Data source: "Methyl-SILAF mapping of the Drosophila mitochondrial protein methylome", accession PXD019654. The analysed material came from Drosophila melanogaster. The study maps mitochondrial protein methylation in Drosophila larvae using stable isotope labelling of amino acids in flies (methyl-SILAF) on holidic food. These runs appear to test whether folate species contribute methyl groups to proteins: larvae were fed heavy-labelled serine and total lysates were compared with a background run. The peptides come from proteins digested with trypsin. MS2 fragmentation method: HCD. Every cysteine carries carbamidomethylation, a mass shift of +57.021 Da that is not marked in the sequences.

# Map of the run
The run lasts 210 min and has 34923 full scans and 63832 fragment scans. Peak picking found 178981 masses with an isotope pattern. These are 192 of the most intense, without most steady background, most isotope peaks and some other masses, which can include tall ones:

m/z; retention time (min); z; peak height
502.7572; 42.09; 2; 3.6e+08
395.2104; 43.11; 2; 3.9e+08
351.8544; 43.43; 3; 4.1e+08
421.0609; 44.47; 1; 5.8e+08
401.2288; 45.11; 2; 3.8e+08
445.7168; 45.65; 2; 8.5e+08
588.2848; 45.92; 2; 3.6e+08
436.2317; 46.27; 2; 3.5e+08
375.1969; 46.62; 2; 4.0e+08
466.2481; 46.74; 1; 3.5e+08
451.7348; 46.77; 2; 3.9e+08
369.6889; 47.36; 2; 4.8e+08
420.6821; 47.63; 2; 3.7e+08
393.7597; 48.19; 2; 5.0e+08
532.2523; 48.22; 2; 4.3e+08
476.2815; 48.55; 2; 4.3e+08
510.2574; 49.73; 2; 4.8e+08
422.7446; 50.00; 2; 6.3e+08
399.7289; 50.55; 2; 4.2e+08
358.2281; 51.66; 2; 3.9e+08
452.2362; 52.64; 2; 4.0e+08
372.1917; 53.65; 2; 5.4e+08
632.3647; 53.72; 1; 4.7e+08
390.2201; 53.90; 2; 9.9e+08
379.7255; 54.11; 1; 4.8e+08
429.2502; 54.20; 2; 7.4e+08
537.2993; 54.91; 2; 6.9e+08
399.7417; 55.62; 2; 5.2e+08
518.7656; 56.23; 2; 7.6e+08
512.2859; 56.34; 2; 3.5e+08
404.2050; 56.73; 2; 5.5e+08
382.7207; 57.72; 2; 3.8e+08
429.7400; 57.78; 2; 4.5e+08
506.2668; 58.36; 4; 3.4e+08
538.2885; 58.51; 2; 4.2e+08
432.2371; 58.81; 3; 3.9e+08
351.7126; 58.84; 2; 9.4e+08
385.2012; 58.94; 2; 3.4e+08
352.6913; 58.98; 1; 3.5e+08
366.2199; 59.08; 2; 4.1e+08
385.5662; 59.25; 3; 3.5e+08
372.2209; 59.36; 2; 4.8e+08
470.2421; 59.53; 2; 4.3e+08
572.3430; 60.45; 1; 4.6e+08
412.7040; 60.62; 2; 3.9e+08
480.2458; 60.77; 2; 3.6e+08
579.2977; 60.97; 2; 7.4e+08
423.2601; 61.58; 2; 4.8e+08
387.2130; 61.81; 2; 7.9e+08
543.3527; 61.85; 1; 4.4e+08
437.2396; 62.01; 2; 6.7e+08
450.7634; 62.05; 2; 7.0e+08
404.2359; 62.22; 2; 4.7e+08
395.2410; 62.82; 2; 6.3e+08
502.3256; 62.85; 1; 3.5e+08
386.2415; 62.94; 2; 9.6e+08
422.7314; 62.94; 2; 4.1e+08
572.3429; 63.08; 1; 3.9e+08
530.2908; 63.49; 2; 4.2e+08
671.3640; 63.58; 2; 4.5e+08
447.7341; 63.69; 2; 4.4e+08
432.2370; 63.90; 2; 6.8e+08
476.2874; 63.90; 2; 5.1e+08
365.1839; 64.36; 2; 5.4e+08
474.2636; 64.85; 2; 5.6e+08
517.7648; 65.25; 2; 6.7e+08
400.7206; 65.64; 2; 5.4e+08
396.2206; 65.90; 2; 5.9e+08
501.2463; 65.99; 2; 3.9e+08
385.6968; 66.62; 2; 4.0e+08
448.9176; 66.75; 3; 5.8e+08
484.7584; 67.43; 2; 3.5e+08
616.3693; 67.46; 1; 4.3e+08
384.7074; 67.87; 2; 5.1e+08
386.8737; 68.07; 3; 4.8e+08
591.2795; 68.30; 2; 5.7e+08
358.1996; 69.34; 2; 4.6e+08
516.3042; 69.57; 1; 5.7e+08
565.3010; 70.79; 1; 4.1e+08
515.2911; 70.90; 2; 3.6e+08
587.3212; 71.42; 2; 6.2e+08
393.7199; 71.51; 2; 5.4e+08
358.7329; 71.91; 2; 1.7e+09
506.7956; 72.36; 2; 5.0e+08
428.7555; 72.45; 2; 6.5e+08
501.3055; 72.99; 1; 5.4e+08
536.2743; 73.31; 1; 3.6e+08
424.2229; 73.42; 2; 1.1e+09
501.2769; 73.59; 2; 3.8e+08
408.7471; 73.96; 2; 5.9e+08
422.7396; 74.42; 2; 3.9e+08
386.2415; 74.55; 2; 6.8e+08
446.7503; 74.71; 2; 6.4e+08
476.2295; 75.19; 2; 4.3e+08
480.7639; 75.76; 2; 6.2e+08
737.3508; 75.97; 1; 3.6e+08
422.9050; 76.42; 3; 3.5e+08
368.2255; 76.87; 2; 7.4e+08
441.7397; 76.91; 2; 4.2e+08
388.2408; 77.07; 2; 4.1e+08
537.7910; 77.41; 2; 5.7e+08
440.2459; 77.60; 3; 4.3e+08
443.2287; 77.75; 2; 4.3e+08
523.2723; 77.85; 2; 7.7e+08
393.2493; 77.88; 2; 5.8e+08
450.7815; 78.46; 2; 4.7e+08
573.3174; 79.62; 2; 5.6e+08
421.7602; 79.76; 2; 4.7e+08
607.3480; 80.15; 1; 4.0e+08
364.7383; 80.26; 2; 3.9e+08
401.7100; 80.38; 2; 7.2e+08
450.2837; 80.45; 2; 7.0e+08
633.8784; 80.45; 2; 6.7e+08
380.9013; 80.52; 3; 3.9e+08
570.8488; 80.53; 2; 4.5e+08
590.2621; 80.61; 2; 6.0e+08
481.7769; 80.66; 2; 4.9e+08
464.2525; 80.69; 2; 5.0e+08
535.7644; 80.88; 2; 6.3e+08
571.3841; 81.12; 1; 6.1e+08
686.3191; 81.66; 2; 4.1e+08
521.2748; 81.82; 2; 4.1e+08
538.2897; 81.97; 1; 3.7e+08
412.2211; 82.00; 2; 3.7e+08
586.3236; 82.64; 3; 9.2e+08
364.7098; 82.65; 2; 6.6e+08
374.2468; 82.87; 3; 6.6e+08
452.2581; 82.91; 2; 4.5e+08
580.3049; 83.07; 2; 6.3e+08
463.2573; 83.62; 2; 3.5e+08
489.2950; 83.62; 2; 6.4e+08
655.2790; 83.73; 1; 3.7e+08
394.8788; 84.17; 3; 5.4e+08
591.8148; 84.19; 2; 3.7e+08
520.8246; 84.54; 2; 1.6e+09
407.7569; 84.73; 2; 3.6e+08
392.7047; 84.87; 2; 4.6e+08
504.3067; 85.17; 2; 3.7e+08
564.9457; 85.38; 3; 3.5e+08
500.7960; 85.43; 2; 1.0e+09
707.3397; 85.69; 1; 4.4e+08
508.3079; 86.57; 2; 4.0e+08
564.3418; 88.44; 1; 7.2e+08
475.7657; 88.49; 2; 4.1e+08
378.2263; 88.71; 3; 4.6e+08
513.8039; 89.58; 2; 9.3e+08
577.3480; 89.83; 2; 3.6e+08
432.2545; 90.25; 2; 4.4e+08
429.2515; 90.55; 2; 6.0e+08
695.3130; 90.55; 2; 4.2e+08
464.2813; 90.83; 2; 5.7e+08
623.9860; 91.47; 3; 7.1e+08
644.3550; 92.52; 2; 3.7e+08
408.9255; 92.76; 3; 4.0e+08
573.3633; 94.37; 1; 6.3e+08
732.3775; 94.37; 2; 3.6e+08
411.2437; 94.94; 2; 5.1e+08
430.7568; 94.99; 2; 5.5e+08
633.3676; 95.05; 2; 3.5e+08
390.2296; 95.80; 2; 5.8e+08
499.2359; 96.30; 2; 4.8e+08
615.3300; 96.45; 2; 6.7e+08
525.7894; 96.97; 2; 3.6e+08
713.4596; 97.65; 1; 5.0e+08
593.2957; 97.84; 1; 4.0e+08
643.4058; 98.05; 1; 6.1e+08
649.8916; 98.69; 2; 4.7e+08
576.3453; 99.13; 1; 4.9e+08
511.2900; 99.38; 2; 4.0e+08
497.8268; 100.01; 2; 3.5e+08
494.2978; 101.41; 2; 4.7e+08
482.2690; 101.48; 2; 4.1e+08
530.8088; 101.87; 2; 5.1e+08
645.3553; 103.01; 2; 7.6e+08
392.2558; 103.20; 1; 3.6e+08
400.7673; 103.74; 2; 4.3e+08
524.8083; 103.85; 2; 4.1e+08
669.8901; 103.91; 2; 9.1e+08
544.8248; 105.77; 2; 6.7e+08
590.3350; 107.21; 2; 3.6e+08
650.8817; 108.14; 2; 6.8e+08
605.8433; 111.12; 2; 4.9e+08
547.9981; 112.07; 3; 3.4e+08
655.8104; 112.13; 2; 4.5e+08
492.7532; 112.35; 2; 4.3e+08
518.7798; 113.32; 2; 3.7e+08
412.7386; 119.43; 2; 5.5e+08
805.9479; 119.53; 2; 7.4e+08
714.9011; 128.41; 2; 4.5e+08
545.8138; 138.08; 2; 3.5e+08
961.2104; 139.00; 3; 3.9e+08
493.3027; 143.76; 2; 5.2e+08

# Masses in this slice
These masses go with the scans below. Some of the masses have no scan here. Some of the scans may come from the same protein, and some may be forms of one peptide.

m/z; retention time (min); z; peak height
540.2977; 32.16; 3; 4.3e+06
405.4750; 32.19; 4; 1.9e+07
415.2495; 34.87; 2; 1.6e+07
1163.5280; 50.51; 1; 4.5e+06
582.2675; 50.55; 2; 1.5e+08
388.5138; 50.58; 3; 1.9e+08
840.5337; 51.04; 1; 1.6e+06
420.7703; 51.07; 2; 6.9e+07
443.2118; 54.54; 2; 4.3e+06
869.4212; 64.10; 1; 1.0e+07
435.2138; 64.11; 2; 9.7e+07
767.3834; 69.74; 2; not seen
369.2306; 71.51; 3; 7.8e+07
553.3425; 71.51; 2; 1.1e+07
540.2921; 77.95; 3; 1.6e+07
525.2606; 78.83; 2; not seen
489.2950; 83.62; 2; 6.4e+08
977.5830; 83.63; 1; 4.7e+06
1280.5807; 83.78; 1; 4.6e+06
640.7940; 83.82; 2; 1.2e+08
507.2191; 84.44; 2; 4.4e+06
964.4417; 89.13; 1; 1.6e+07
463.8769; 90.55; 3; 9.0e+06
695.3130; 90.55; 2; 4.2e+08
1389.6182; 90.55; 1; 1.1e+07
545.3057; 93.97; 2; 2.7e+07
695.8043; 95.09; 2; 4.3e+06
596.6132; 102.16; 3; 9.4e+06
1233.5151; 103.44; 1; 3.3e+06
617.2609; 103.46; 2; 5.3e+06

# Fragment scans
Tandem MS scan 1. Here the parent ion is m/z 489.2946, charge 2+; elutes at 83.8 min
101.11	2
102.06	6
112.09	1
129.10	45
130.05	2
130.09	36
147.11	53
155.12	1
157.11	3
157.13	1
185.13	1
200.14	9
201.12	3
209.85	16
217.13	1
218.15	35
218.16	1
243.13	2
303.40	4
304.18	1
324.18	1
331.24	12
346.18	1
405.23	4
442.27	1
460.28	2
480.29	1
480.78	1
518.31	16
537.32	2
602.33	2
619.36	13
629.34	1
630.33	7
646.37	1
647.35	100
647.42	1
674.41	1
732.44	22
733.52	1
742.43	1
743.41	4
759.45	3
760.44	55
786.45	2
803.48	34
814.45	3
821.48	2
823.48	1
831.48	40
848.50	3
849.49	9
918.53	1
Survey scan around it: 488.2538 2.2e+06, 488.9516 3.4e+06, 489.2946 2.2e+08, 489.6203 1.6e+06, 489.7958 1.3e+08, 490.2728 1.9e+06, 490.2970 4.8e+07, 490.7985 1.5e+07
Labelled peaks: 147.11 y1 +K; 218.15 y2 +A; 331.24 y3 +L; 460.28 y4 +E; 674.41 y6 +TL; 821.48 y7 +F; 304.18 b2 +RF; 405.23 b3 +T; 518.31 b4 +L; 647.35 b5 +E; 324.18 b5(2+); 760.44 b6 +L; 831.48 b7 +A; 129.10 y1-H2O; 130.09 y1-NH3; 200.14 y2-H2O; 201.12 y2-NH3; 442.27 y4-H2O; 629.34 b5-H2O; 630.33 b5-NH3; 742.43 b6-H2O; 743.41 b6-NH3; 814.45 b7-NH3; 619.36 a5; 732.44 a6; 803.48 a7; 480.29 precursor-H2O(2+); 480.78 precursor-NH3(2+); 157.13 internal LA-CO; 185.13 internal LA; 243.13 internal LE; 101.11 Imm-K; 102.06 Imm-E; 112.09 Imm-R-NH3
Candidates, best first:
- RFTLELAK [99%]
Source protein: Glutamate dehydrogenase, mitochondrial (Gdh, P54385)

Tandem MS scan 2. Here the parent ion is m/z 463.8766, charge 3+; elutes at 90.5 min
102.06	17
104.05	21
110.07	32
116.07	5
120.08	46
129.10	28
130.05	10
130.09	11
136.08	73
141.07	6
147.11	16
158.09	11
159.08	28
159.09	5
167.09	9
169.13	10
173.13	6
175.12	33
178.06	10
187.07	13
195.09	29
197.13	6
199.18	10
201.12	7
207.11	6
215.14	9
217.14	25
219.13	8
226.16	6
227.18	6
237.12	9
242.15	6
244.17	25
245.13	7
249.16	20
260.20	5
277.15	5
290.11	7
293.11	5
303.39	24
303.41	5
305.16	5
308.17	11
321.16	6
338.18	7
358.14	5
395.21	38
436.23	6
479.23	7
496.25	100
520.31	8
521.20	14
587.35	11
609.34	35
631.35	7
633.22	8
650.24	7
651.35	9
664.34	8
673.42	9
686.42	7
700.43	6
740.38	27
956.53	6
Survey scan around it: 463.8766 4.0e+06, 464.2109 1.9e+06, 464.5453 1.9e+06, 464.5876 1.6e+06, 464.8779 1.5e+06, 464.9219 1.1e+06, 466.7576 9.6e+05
Labelled peaks: 175.12 y1 +R; 338.18 y2 +Y; 395.21 y3 +G; 496.25 y4 +T; 609.34 y5 +I; 740.38 y6 +M; 187.07 b2 +DA; 358.14 b4 +GN; 521.20 b5 +Y; 650.24 b6 +E; 158.09 y1-NH3; 321.16 y2-NH3; 479.23 y4-NH3; 633.22 b6-NH3; 159.08 a2; 197.13 internal IT-H2O; 215.14 internal IT; 217.14 internal MI-CO; 245.13 internal MI; 293.11 internal YE; 102.06 Imm-E; 104.05 Imm-M; 136.08 Imm-Y
Candidates, best first:
- DAGNYEMITGYR [99%]
Source protein: Glutamate dehydrogenase, mitochondrial (Gdh, P54385)
Looks chimeric with: GHLQLDFHSIPK, 3+, precursor 464.59. Ions: 147.11 y1; 195.09 b2; 244.17 y2; 308.17 b3; 436.23 b4; 664.34 b6; 956.53 y8

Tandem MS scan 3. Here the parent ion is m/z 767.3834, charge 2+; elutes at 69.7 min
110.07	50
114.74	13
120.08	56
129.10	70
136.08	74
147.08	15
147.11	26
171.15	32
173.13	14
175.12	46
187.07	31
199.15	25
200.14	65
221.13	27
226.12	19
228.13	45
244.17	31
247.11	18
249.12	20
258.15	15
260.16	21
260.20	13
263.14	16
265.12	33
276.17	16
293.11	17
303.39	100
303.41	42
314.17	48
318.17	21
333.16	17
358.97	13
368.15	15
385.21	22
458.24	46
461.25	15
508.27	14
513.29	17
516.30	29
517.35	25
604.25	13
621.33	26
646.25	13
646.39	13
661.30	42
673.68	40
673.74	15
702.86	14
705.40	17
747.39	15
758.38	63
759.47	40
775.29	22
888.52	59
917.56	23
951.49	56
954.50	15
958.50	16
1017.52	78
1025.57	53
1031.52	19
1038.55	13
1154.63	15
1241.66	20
Labelled peaks: 175.12 y1 +R; 276.17 y2 +T; 517.35 y4 +KI; 646.39 y5 +E; 759.47 y6 +L; 888.52 y7 +E; 1025.57 y8 +H; 513.29 y8(2+); 1154.63 y9 +E; 1241.66 y10 +S; 621.33 y10(2+); 702.86 y11(2+) +Y; 293.11 b2 +EY; 646.25 b5 +SEH; 775.29 b6 +E; 265.12 a2; 758.38 precursor-H2O(2+); 110.07 Imm-H; 136.08 Imm-Y
Candidates, best first:
- EYSEHELEKITR [99%]
Source protein: Glutamate dehydrogenase, mitochondrial (Gdh, P54385)

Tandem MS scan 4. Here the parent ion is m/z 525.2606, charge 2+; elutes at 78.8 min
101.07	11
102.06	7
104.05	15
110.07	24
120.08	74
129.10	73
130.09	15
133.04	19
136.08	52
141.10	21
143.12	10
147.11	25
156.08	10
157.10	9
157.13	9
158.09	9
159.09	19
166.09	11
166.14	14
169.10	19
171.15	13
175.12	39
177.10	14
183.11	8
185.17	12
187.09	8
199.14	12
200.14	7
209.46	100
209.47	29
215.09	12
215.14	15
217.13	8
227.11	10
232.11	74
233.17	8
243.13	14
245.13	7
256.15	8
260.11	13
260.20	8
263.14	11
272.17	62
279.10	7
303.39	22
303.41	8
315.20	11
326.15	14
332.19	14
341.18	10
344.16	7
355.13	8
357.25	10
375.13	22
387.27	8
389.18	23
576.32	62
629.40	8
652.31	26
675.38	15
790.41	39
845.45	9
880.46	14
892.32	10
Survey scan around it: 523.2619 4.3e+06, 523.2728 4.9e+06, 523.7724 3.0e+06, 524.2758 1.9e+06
Labelled peaks: 147.11 y1 +K; 332.19 y4 +GGA; 576.32 y6 +PF; 675.38 y7 +V; 790.41 y8 +D; 260.11 b2 +CV; 375.13 b3 +D; 129.10 y1-H2O; 130.09 y1-NH3; 200.14 y2-H2O; 133.04 a1; 232.11 a2; 120.08 Imm-F
Candidates, best first:
- CVDVPFGGAK [99%]
Source protein: Glutamate dehydrogenase, mitochondrial (Gdh, P54385)

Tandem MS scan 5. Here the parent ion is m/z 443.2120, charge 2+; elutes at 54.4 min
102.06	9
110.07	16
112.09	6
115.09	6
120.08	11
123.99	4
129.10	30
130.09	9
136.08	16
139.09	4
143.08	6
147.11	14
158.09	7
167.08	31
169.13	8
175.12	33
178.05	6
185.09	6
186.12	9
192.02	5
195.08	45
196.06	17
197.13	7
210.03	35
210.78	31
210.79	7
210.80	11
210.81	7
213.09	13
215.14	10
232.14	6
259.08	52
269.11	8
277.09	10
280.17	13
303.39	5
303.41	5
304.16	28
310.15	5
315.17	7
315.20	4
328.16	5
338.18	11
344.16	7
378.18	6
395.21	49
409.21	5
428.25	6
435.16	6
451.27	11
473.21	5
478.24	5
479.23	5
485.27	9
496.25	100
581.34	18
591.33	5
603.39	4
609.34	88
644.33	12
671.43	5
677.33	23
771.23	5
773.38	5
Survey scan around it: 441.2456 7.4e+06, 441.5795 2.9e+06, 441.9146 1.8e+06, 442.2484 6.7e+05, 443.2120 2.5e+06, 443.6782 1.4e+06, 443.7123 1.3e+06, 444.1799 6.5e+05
Compared with scan 2, this peptide measures about 504.20 Da lighter. Shared peaks include that scan's y1, y2, y3, y4 and y5.
Labelled peaks: 175.12 y1 +R; 338.18 y2 +Y; 395.21 y3 +G; 496.25 y4 +T; 609.34 y5 +I; 277.09 b2 +EM[Oxidation]; 158.09 y1-NH3; 378.18 y3-NH3; 478.24 y4-H2O; 479.23 y4-NH3; 591.33 y5-H2O; 213.09 b2-CH4SO; 259.08 b2-H2O; 473.21 b4-H2O; 102.06 a1; 197.13 internal IT-H2O; 215.14 internal IT; 112.09 Imm-R-NH3; 136.08 Imm-Y
Candidates, best first:
- EM[Oxidation]ITGYR [99%]
Source protein: Glutamate dehydrogenase, mitochondrial (Gdh, P54385)

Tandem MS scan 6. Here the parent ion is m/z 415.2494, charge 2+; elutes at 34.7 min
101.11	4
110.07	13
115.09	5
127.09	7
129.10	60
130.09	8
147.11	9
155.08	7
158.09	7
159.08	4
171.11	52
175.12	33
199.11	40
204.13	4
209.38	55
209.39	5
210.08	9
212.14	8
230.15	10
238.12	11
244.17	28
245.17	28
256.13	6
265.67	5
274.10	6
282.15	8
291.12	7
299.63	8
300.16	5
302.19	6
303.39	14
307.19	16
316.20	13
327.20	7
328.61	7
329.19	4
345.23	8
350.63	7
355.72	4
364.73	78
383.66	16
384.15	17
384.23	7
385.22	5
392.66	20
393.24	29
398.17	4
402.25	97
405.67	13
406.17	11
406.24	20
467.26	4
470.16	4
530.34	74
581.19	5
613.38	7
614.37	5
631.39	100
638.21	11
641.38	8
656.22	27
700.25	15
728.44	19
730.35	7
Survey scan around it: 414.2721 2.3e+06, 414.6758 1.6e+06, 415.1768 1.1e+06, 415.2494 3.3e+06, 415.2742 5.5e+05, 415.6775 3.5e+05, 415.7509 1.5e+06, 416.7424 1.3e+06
Labelled peaks: 175.12 y1 +R; 345.23 y3 +GI; 402.25 y4 +G; 530.34 y5 +K; 265.67 y5(2+); 631.39 y6 +T; 316.20 y6(2+); 728.44 y7 +P; 364.73 y7(2+); 199.11 b2 +TP; 300.16 b3 +T; 158.09 y1-NH3; 385.22 y4-NH3; 613.38 y6-H2O; 307.19 y6-H2O(2+); 355.72 y7-H2O(2+); 282.15 b3-H2O; 171.11 a2; 406.24 precursor-H2O(2+); 212.14 internal TK-H2O; 230.15 internal TK; 327.20 internal PTK; 101.11 Imm-K
Candidates, best first:
- TPTKGGIR [99%]
Source protein: Glutamate dehydrogenase, mitochondrial (Gdh, P54385)

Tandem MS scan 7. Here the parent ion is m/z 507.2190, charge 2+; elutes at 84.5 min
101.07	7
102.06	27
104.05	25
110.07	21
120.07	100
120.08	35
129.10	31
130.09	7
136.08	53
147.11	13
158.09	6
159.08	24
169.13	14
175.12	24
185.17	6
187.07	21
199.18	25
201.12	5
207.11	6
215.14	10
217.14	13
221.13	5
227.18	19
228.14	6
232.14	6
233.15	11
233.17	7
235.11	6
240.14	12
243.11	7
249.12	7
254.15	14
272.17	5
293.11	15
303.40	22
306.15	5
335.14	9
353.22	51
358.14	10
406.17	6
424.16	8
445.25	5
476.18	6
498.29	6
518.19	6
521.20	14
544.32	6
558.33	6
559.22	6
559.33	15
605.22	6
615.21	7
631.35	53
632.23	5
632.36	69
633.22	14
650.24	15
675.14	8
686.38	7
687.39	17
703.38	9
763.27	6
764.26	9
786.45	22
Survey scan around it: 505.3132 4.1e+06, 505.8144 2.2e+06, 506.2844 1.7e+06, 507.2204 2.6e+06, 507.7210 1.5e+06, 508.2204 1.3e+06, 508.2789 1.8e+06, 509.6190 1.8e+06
Against scan 2, this peptide measures about 376.18 Da lighter. Recurring here: that scan's b2, b4, b5 and b6. Moved by the same mass: that scan's y4 to 120.07 (y1 here), y5 to 233.15 (y2 here).
Labelled peaks: 120.07 y1 +T; 233.15 y2 +I; 187.07 b2 +DA; 358.14 b4 +GN; 521.20 b5 +Y; 650.24 b6 +E; 102.06 y1-H2O; 215.14 y2-H2O; 632.23 b6-H2O; 633.22 b6-NH3; 763.27 b7-H2O; 764.26 b7-NH3; 159.08 a2; 243.11 internal AGN; 335.14 internal GNY; 406.17 internal AGNY; 424.16 internal YEM; 104.05 Imm-M; 136.08 Imm-Y
Candidates, best first:
- DAGNYEMIT [99%]
Source protein: Glutamate dehydrogenase, mitochondrial (Gdh, P54385)

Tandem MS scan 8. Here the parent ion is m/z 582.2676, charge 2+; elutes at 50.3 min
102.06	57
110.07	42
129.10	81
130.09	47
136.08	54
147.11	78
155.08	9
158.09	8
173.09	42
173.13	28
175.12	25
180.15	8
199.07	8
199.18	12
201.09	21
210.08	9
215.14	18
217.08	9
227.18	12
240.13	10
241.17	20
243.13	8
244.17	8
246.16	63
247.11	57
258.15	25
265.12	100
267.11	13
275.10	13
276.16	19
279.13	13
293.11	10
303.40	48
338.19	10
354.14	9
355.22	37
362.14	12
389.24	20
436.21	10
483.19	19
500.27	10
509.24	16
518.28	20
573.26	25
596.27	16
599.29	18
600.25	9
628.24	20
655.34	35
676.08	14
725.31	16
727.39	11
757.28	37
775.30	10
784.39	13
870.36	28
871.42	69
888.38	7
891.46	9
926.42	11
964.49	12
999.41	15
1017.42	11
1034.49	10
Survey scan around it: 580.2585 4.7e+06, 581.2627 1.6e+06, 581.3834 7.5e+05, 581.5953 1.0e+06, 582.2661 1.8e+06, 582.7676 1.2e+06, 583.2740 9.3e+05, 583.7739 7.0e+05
Relative to scan 3, the neutral mass is about 370.23 Da lighter. The peaks in common include that scan's b2 and b6. Shifted by that mass: that scan's y4 to 147.11 (y1 here), y5 to 276.16 (y2 here), y6 to 389.24 (y3 here), y7 to 518.28 (y4 here), y8 to 655.34 (y5 here).
Labelled peaks: 147.11 y1 +K; 276.16 y2 +E; 389.24 y3 +L; 518.28 y4 +E; 655.34 y5 +H; 784.39 y6 +E; 871.42 y7 +S; 436.21 y7(2+); 1034.49 y8 +Y; 293.11 b2 +EY; 775.30 b6; 888.38 b7 +L; 1017.42 b8 +E; 129.10 y1-H2O; 130.09 y1-NH3; 258.15 y2-H2O; 500.27 y4-H2O; 509.24 y8-NH3(2+); 275.10 b2-H2O; 362.14 b3-H2O; 628.24 b5-H2O; 757.28 b6-H2O; 870.36 b7-H2O; 999.41 b8-H2O; 102.06 a1; 265.12 a2; 573.26 precursor-H2O(2+); 199.07 internal SE-H2O; 215.14 internal EL-CO; 217.08 internal SE; 243.13 internal EL; 267.11 internal EH; 354.14 internal SEH; 483.19 internal SEHE; 110.07 Imm-H; 136.08 Imm-Y
Candidates, best first:
- EYSEHELEK [99%]
Source protein: Glutamate dehydrogenase, mitochondrial (Gdh, P54385)

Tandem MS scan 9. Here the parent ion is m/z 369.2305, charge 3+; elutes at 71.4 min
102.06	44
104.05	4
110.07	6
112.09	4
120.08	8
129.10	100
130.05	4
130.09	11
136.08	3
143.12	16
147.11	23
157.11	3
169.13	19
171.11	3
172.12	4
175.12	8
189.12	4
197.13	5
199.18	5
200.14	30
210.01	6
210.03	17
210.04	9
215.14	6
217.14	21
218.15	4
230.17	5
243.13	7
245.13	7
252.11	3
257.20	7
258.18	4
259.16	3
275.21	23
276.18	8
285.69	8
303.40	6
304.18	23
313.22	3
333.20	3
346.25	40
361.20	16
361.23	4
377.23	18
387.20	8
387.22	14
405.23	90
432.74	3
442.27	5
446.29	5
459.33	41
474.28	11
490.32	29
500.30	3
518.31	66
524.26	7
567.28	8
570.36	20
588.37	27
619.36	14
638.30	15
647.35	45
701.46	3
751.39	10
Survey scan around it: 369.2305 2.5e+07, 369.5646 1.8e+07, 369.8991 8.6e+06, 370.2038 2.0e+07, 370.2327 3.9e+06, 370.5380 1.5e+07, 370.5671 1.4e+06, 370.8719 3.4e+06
Against scan 1, the neutral mass is about 128.10 Da heavier. Shared peaks include scan 1's b2, b3, b4, b5 and y1. Shifted by that mass: that scan's y2 to 346.25 (y3 here), y3 to 459.33 (y4 here), y4 to 588.37 (y5 here).
Labelled peaks: 147.11 y1 +K; 275.21 y2 +K; 346.25 y3 +A; 459.33 y4 +L; 230.17 y4(2+); 588.37 y5 +E; 701.46 y6 +L; 304.18 b2 +RF; 405.23 b3 +T; 518.31 b4 +L; 647.35 b5 +E; 129.10 y1-H2O; 130.09 y1-NH3; 257.20 y2-H2O; 258.18 y2-NH3; 570.36 y5-H2O; 285.69 y5-H2O(2+); 387.22 b3-H2O; 500.30 b4-H2O; 276.18 a2; 377.23 a3; 490.32 a4; 619.36 a5; 197.13 internal TL-H2O; 200.14 internal AK; 215.14 internal TL; 243.13 internal LE; 313.22 internal LAK; 442.27 internal ELAK; 102.06 Imm-E; 112.09 Imm-R-NH3; 120.08 Imm-F
Candidates, best first:
- RFTLELAKK [99%]
Source protein: Glutamate dehydrogenase, mitochondrial (Gdh, P54385)
Looks chimeric with: IMLLNHPDR, 3+, precursor 370.20. Ions: 175.12 y1; 245.13 b2; 387.20 y3; 524.26 y4; 638.30 y5; 751.39 y6

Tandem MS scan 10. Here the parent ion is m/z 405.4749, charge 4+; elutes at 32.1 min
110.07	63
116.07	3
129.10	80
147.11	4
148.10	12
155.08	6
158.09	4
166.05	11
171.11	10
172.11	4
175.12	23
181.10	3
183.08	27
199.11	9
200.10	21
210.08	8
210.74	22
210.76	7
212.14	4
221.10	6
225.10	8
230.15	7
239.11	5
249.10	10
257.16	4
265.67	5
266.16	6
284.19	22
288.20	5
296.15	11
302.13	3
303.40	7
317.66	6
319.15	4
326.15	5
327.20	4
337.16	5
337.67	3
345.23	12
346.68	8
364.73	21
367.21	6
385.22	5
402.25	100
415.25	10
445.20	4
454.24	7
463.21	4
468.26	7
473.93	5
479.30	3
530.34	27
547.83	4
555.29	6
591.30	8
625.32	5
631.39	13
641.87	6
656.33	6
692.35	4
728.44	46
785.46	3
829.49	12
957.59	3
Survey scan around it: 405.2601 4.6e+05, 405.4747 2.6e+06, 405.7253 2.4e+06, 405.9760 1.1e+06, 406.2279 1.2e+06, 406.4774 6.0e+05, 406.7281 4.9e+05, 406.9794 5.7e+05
Against scan 6, the neutral mass is about 789.39 Da heavier. Recurring here: that scan's y1, y3, y4, y5, y5(2+), y6, y7 and y7(2+).
Labelled peaks: 175.12 y1 +R; 288.20 y2 +I; 345.23 y3 +G; 402.25 y4 +G; 530.34 y5 +K; 265.67 y5(2+); 631.39 y6 +T; 728.44 y7 +P; 364.73 y7(2+); 829.49 y8 +T; 415.25 y8(2+); 957.59 y9 +K; 479.30 y9(2+); 547.83 y10(2+) +H; 641.87 y12(2+) +ST; 473.93 y13(3+) +H; 200.10 b2 +AQ; 337.16 b3 +H; 158.09 y1-NH3; 385.22 y4-NH3; 257.16 y5-NH3(2+); 183.08 b2-NH3; 319.15 b3-H2O; 172.11 a2; 171.11 internal GI; 181.10 internal TP-H2O; 199.11 internal TP; 212.14 internal KT-H2O; 221.10 internal TH-H2O; 225.10 internal HS; 230.15 internal KT; 239.11 internal TH; 266.16 internal HK; 326.15 internal HST; 327.20 internal KTP; 367.21 internal THK; 454.24 internal STHK; 463.21 internal HSTH; 468.26 internal THKT; 110.07 Imm-H
Candidates, best first:
- AQHSTHKTPTKGGIR [99%]
Source protein: Glutamate dehydrogenase, mitochondrial (Gdh, P54385)

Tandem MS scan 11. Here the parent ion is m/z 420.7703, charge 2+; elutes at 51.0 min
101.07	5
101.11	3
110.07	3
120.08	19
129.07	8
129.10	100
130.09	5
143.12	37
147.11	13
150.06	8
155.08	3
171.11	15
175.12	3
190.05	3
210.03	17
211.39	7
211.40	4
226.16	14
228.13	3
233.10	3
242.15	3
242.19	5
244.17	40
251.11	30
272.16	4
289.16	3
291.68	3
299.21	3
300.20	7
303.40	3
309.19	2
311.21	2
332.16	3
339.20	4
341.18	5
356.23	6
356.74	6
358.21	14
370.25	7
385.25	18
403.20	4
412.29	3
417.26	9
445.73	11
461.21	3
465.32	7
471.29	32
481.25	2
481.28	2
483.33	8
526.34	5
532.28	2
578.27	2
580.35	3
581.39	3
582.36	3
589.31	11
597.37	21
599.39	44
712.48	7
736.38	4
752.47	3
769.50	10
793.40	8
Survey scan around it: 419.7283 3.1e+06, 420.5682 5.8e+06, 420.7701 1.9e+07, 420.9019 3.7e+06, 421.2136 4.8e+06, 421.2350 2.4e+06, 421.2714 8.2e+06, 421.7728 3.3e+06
Labelled peaks: 147.11 y1 +K; 244.17 y2 +P; 358.21 y3 +N; 471.29 y4 +I; 599.39 y5 +K; 300.20 y5(2+); 712.48 y6 +L; 356.74 y6(2+); 769.50 y7 +G; 385.25 y7(2+); 129.07 b2 +AG; 242.15 b3 +L; 370.25 b4 +K; 483.33 b5 +I; 597.37 b6 +N; 129.10 y1-H2O; 130.09 y1-NH3; 226.16 y2-H2O; 341.18 y3-NH3; 582.36 y5-NH3; 291.68 y5-NH3(2+); 752.47 y7-NH3; 465.32 b5-H2O; 580.35 b6-NH3; 339.20 b7-NH3(2+); 101.07 a2; 143.12 internal GL-CO; 171.11 internal GL; 228.13 internal IN; 242.19 internal LK; 299.21 internal GLK; 356.23 internal KIN; 412.29 internal GLKI; 101.11 Imm-K
Candidates, best first:
- AGLKINPK [99%]
Source protein: Glutamate dehydrogenase, mitochondrial (Gdh, P54385)

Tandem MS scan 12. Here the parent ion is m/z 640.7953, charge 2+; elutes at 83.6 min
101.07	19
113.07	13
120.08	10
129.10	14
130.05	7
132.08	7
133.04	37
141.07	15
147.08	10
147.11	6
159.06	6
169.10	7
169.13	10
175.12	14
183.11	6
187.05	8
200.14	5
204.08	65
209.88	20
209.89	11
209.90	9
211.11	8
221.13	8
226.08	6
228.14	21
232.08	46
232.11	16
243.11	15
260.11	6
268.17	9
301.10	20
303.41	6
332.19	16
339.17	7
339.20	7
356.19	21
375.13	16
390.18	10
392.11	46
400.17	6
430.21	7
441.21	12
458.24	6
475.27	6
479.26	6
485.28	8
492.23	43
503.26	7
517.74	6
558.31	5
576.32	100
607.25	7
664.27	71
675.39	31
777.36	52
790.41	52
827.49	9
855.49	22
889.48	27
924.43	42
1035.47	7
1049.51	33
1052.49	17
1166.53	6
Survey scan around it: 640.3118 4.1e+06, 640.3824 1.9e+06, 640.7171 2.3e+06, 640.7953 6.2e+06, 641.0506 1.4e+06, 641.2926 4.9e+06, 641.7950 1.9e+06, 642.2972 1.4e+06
Compared with scan 4, the neutral mass is about 231.07 Da heavier. The peaks in common include scan 4's y1, y4, y6, y7 and y8.
Labelled peaks: 147.11 y1 +K; 332.19 y4 +GGA; 479.26 y5 +F; 576.32 y6 +P; 675.39 y7 +V; 790.41 y8 +D; 889.48 y9 +V; 1049.51 y10 +C; 232.08 b2 +CA; 392.11 b3 +C; 129.10 y1-H2O; 200.14 y2-H2O; 133.04 a1; 204.08 a2; 232.11 internal CV-CO; 260.11 internal CV; 375.13 internal CVD; 430.21 internal PFGGA; 120.08 Imm-F
Candidates, best first:
- CACVDVPFGGAK [99%]
Source protein: Glutamate dehydrogenase, mitochondrial (Gdh, P54385)
Looks chimeric with: INQFIGDGMER, 2+, precursor 640.31. Ions: 175.12 y1; 228.14 b2; 356.19 b3; 492.23 y4; 503.26 b4; 607.25 y5; 664.27 y6; 777.36 y7; 924.43 y8; 1052.49 y9; 1166.53 y10

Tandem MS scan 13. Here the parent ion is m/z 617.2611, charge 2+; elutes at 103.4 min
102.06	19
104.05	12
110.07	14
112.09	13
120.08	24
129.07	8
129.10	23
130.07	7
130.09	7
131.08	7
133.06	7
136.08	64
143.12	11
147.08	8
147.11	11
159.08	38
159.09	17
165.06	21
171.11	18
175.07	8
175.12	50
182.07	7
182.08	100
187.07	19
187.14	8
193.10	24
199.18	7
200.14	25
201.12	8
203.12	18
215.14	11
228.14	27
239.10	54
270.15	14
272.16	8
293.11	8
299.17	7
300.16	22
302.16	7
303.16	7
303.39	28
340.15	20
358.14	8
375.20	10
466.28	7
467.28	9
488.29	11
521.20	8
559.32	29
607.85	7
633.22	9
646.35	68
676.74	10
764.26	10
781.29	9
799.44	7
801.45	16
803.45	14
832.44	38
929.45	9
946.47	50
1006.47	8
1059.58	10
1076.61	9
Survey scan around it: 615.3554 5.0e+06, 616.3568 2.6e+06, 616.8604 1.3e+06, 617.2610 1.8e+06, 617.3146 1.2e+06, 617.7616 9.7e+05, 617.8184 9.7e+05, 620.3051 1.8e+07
Relative to scan 2, the neutral mass is about 156.10 Da lighter. Recurring here: that scan's b2, b4 and b5. Moved by the same mass: that scan's y2 to 182.08 (y1 here), y3 to 239.10 (y2 here), y4 to 340.15 (y3 here).
Labelled peaks: 182.08 y1 +Y; 239.10 y2 +G; 340.15 y3 +T; 187.07 b2 +DA; 358.14 b4 +GN; 521.20 b5 +Y; 781.29 b7 +EM; 633.22 b6-NH3; 764.26 b7-NH3; 159.08 a2; 272.16 internal ITG; 102.06 Imm-E; 104.05 Imm-M; 136.08 Imm-Y
Candidates, best first:
- DAGNYEMITGY [99%]
Source protein: Glutamate dehydrogenase, mitochondrial (Gdh, P54385)

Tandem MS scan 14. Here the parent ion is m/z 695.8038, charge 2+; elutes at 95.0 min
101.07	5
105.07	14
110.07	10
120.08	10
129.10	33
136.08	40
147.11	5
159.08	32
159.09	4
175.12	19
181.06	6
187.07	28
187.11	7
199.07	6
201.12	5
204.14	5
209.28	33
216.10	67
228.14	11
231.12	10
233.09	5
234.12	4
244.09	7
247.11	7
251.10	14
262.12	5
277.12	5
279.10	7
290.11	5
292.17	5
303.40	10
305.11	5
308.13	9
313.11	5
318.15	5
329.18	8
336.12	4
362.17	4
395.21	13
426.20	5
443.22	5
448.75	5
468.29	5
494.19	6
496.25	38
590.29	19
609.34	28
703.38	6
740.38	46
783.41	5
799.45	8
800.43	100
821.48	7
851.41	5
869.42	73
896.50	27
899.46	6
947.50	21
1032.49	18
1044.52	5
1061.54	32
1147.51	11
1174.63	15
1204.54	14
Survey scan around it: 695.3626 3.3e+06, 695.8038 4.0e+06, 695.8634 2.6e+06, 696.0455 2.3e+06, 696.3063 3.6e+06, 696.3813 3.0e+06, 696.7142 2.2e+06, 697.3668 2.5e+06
Compared with scan 2, this peptide measures about 0.99 Da heavier. Shared peaks include that scan's b2, y1, y3, y4, y5 and y6.
Labelled peaks: 175.12 y1 +R; 395.21 y3 +GY; 496.25 y4 +T; 609.34 y5 +I; 740.38 y6 +M; 869.42 y7 +E; 1032.49 y8 +Y; 1147.51 y9 +N[Deamidated]; 1204.54 y10 +G; 187.07 b2 +DA; 244.09 b3 +G; 851.41 y7-H2O; 159.08 a2; 216.10 a3; 251.10 internal N[Deamidated]Y-CO; 279.10 internal N[Deamidated]Y; 336.12 internal GN[Deamidated]Y; 136.08 Imm-Y
Candidates, best first:
- DAGN[Deamidated]YEMITGYR [99%]
Source protein: Glutamate dehydrogenase, mitochondrial (Gdh, P54385)

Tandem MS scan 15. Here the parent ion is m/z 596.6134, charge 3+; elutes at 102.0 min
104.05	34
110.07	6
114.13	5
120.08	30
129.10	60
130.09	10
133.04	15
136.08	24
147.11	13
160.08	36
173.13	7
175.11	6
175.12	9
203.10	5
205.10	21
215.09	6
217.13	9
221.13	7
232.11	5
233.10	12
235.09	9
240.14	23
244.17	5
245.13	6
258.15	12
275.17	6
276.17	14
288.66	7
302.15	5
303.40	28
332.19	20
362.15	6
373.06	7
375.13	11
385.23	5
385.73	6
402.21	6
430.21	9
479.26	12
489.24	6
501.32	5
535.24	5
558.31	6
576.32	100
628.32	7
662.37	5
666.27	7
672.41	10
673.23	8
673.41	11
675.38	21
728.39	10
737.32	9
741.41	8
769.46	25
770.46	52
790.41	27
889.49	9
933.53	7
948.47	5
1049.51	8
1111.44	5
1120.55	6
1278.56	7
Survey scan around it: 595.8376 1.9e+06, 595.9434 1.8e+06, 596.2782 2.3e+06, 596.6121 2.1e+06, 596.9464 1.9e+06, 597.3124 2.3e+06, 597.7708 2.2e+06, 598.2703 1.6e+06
Compared with scan 12, the neutral mass is about 507.24 Da heavier. Recurring here: scan 12's y1, y4, y5, y6, y7, y8, y9 and y10.
Labelled peaks: 147.11 y1 +K; 275.17 y3 +GA; 332.19 y4 +G; 479.26 y5 +F; 240.14 y5(2+); 576.32 y6 +P; 288.66 y6(2+); 675.38 y7 +V; 790.41 y8 +D; 889.49 y9 +V; 1049.51 y10 +C; 1120.55 y11 +A; 233.10 b2 +MT; 129.10 y1-H2O; 130.09 y1-NH3; 258.15 y3-NH3; 215.09 b2-H2O; 362.15 b3-H2O; 205.10 a2; 217.13 internal PF-CO; 245.13 internal PF; 276.17 internal FK; 302.15 internal PFG; 375.13 internal CVD; 430.21 internal PFGGA; 104.05 Imm-M; 120.08 Imm-F; 133.04 Imm-C(cam)
Candidates, best first:
- MTFKCACVDVPFGGAK [90%]
Source protein: Glutamate dehydrogenase, mitochondrial (Gdh, P54385)

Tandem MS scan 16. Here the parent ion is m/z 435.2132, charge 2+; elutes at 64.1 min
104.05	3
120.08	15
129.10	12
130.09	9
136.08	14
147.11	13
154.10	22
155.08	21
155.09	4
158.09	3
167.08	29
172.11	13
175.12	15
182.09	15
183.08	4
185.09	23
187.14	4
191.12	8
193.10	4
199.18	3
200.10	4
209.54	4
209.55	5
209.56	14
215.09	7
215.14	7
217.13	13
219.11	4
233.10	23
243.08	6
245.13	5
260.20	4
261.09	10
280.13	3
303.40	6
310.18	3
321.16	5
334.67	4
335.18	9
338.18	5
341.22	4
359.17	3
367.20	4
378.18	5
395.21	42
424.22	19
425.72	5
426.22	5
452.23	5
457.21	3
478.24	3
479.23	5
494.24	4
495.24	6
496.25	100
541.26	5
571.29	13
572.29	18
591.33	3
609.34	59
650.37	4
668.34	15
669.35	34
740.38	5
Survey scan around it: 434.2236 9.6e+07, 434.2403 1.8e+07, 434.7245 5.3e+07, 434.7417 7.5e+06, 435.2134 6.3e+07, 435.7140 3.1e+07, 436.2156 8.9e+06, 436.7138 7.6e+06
Against scan 5, this peptide measures about 16.00 Da lighter. The peaks in common include that scan's y1, y2, y3, y4 and y5. Moved by the same mass: that scan's b2 to 261.09.
Labelled peaks: 175.12 y1 +R; 338.18 y2 +Y; 395.21 y3 +G; 496.25 y4 +T; 609.34 y5 +I; 740.38 y6 +M; 261.09 b2 +EM; 158.09 y1-NH3; 321.16 y2-NH3; 378.18 y3-NH3; 478.24 y4-H2O; 479.23 y4-NH3; 591.33 y5-H2O; 243.08 b2-H2O; 457.21 b4-H2O; 233.10 a2; 187.14 internal IT-CO; 215.14 internal IT; 104.05 Imm-M; 136.08 Imm-Y
Candidates, best first:
- EMITGYR [99%]
Source protein: Glutamate dehydrogenase, mitochondrial (Gdh, P54385)

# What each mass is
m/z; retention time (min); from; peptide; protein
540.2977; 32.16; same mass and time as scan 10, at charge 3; AQHSTHKTPTKGGIR; Gdh
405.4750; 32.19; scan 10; AQHSTHKTPTKGGIR; Gdh
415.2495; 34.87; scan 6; TPTKGGIR; Gdh
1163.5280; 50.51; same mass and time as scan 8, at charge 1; EYSEHELEK; Gdh
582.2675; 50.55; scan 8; EYSEHELEK; Gdh
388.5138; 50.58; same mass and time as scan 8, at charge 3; EYSEHELEK; Gdh
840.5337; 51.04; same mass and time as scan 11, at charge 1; AGLKINPK; Gdh
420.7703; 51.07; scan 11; AGLKINPK; Gdh
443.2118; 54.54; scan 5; EM[Oxidation]ITGYR; Gdh
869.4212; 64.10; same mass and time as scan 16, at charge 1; EMITGYR; Gdh
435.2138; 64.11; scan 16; EMITGYR; Gdh
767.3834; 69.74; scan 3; EYSEHELEKITR; Gdh
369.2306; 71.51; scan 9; RFTLELAKK; Gdh
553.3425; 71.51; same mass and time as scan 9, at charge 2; RFTLELAKK; Gdh
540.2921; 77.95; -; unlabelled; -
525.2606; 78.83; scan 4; CVDVPFGGAK; Gdh
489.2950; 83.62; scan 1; RFTLELAK; Gdh
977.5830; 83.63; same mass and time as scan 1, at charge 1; RFTLELAK; Gdh
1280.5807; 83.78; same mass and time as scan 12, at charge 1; CACVDVPFGGAK; Gdh
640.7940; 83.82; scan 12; CACVDVPFGGAK; Gdh
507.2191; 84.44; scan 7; DAGNYEMIT; Gdh
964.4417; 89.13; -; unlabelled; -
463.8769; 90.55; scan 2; DAGNYEMITGYR; Gdh
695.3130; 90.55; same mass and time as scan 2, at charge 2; DAGNYEMITGYR; Gdh
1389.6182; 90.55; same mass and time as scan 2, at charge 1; DAGNYEMITGYR; Gdh
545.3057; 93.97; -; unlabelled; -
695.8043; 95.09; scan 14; DAGN[Deamidated]YEMITGYR; Gdh
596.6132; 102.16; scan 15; MTFKCACVDVPFGGAK; Gdh
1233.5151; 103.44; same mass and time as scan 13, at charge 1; DAGNYEMITGY; Gdh
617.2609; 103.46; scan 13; DAGNYEMITGY; Gdh

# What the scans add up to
- Scans 1, 2, 3, 4, 5, 6, 7, 8, 9, 10, 11, 12, 13, 14, 15 and 16: 14 peptides of Glutamate dehydrogenase, mitochondrial (Gdh, P54385). These scans cover residues 116-142 and 159-203 of its 562 residues.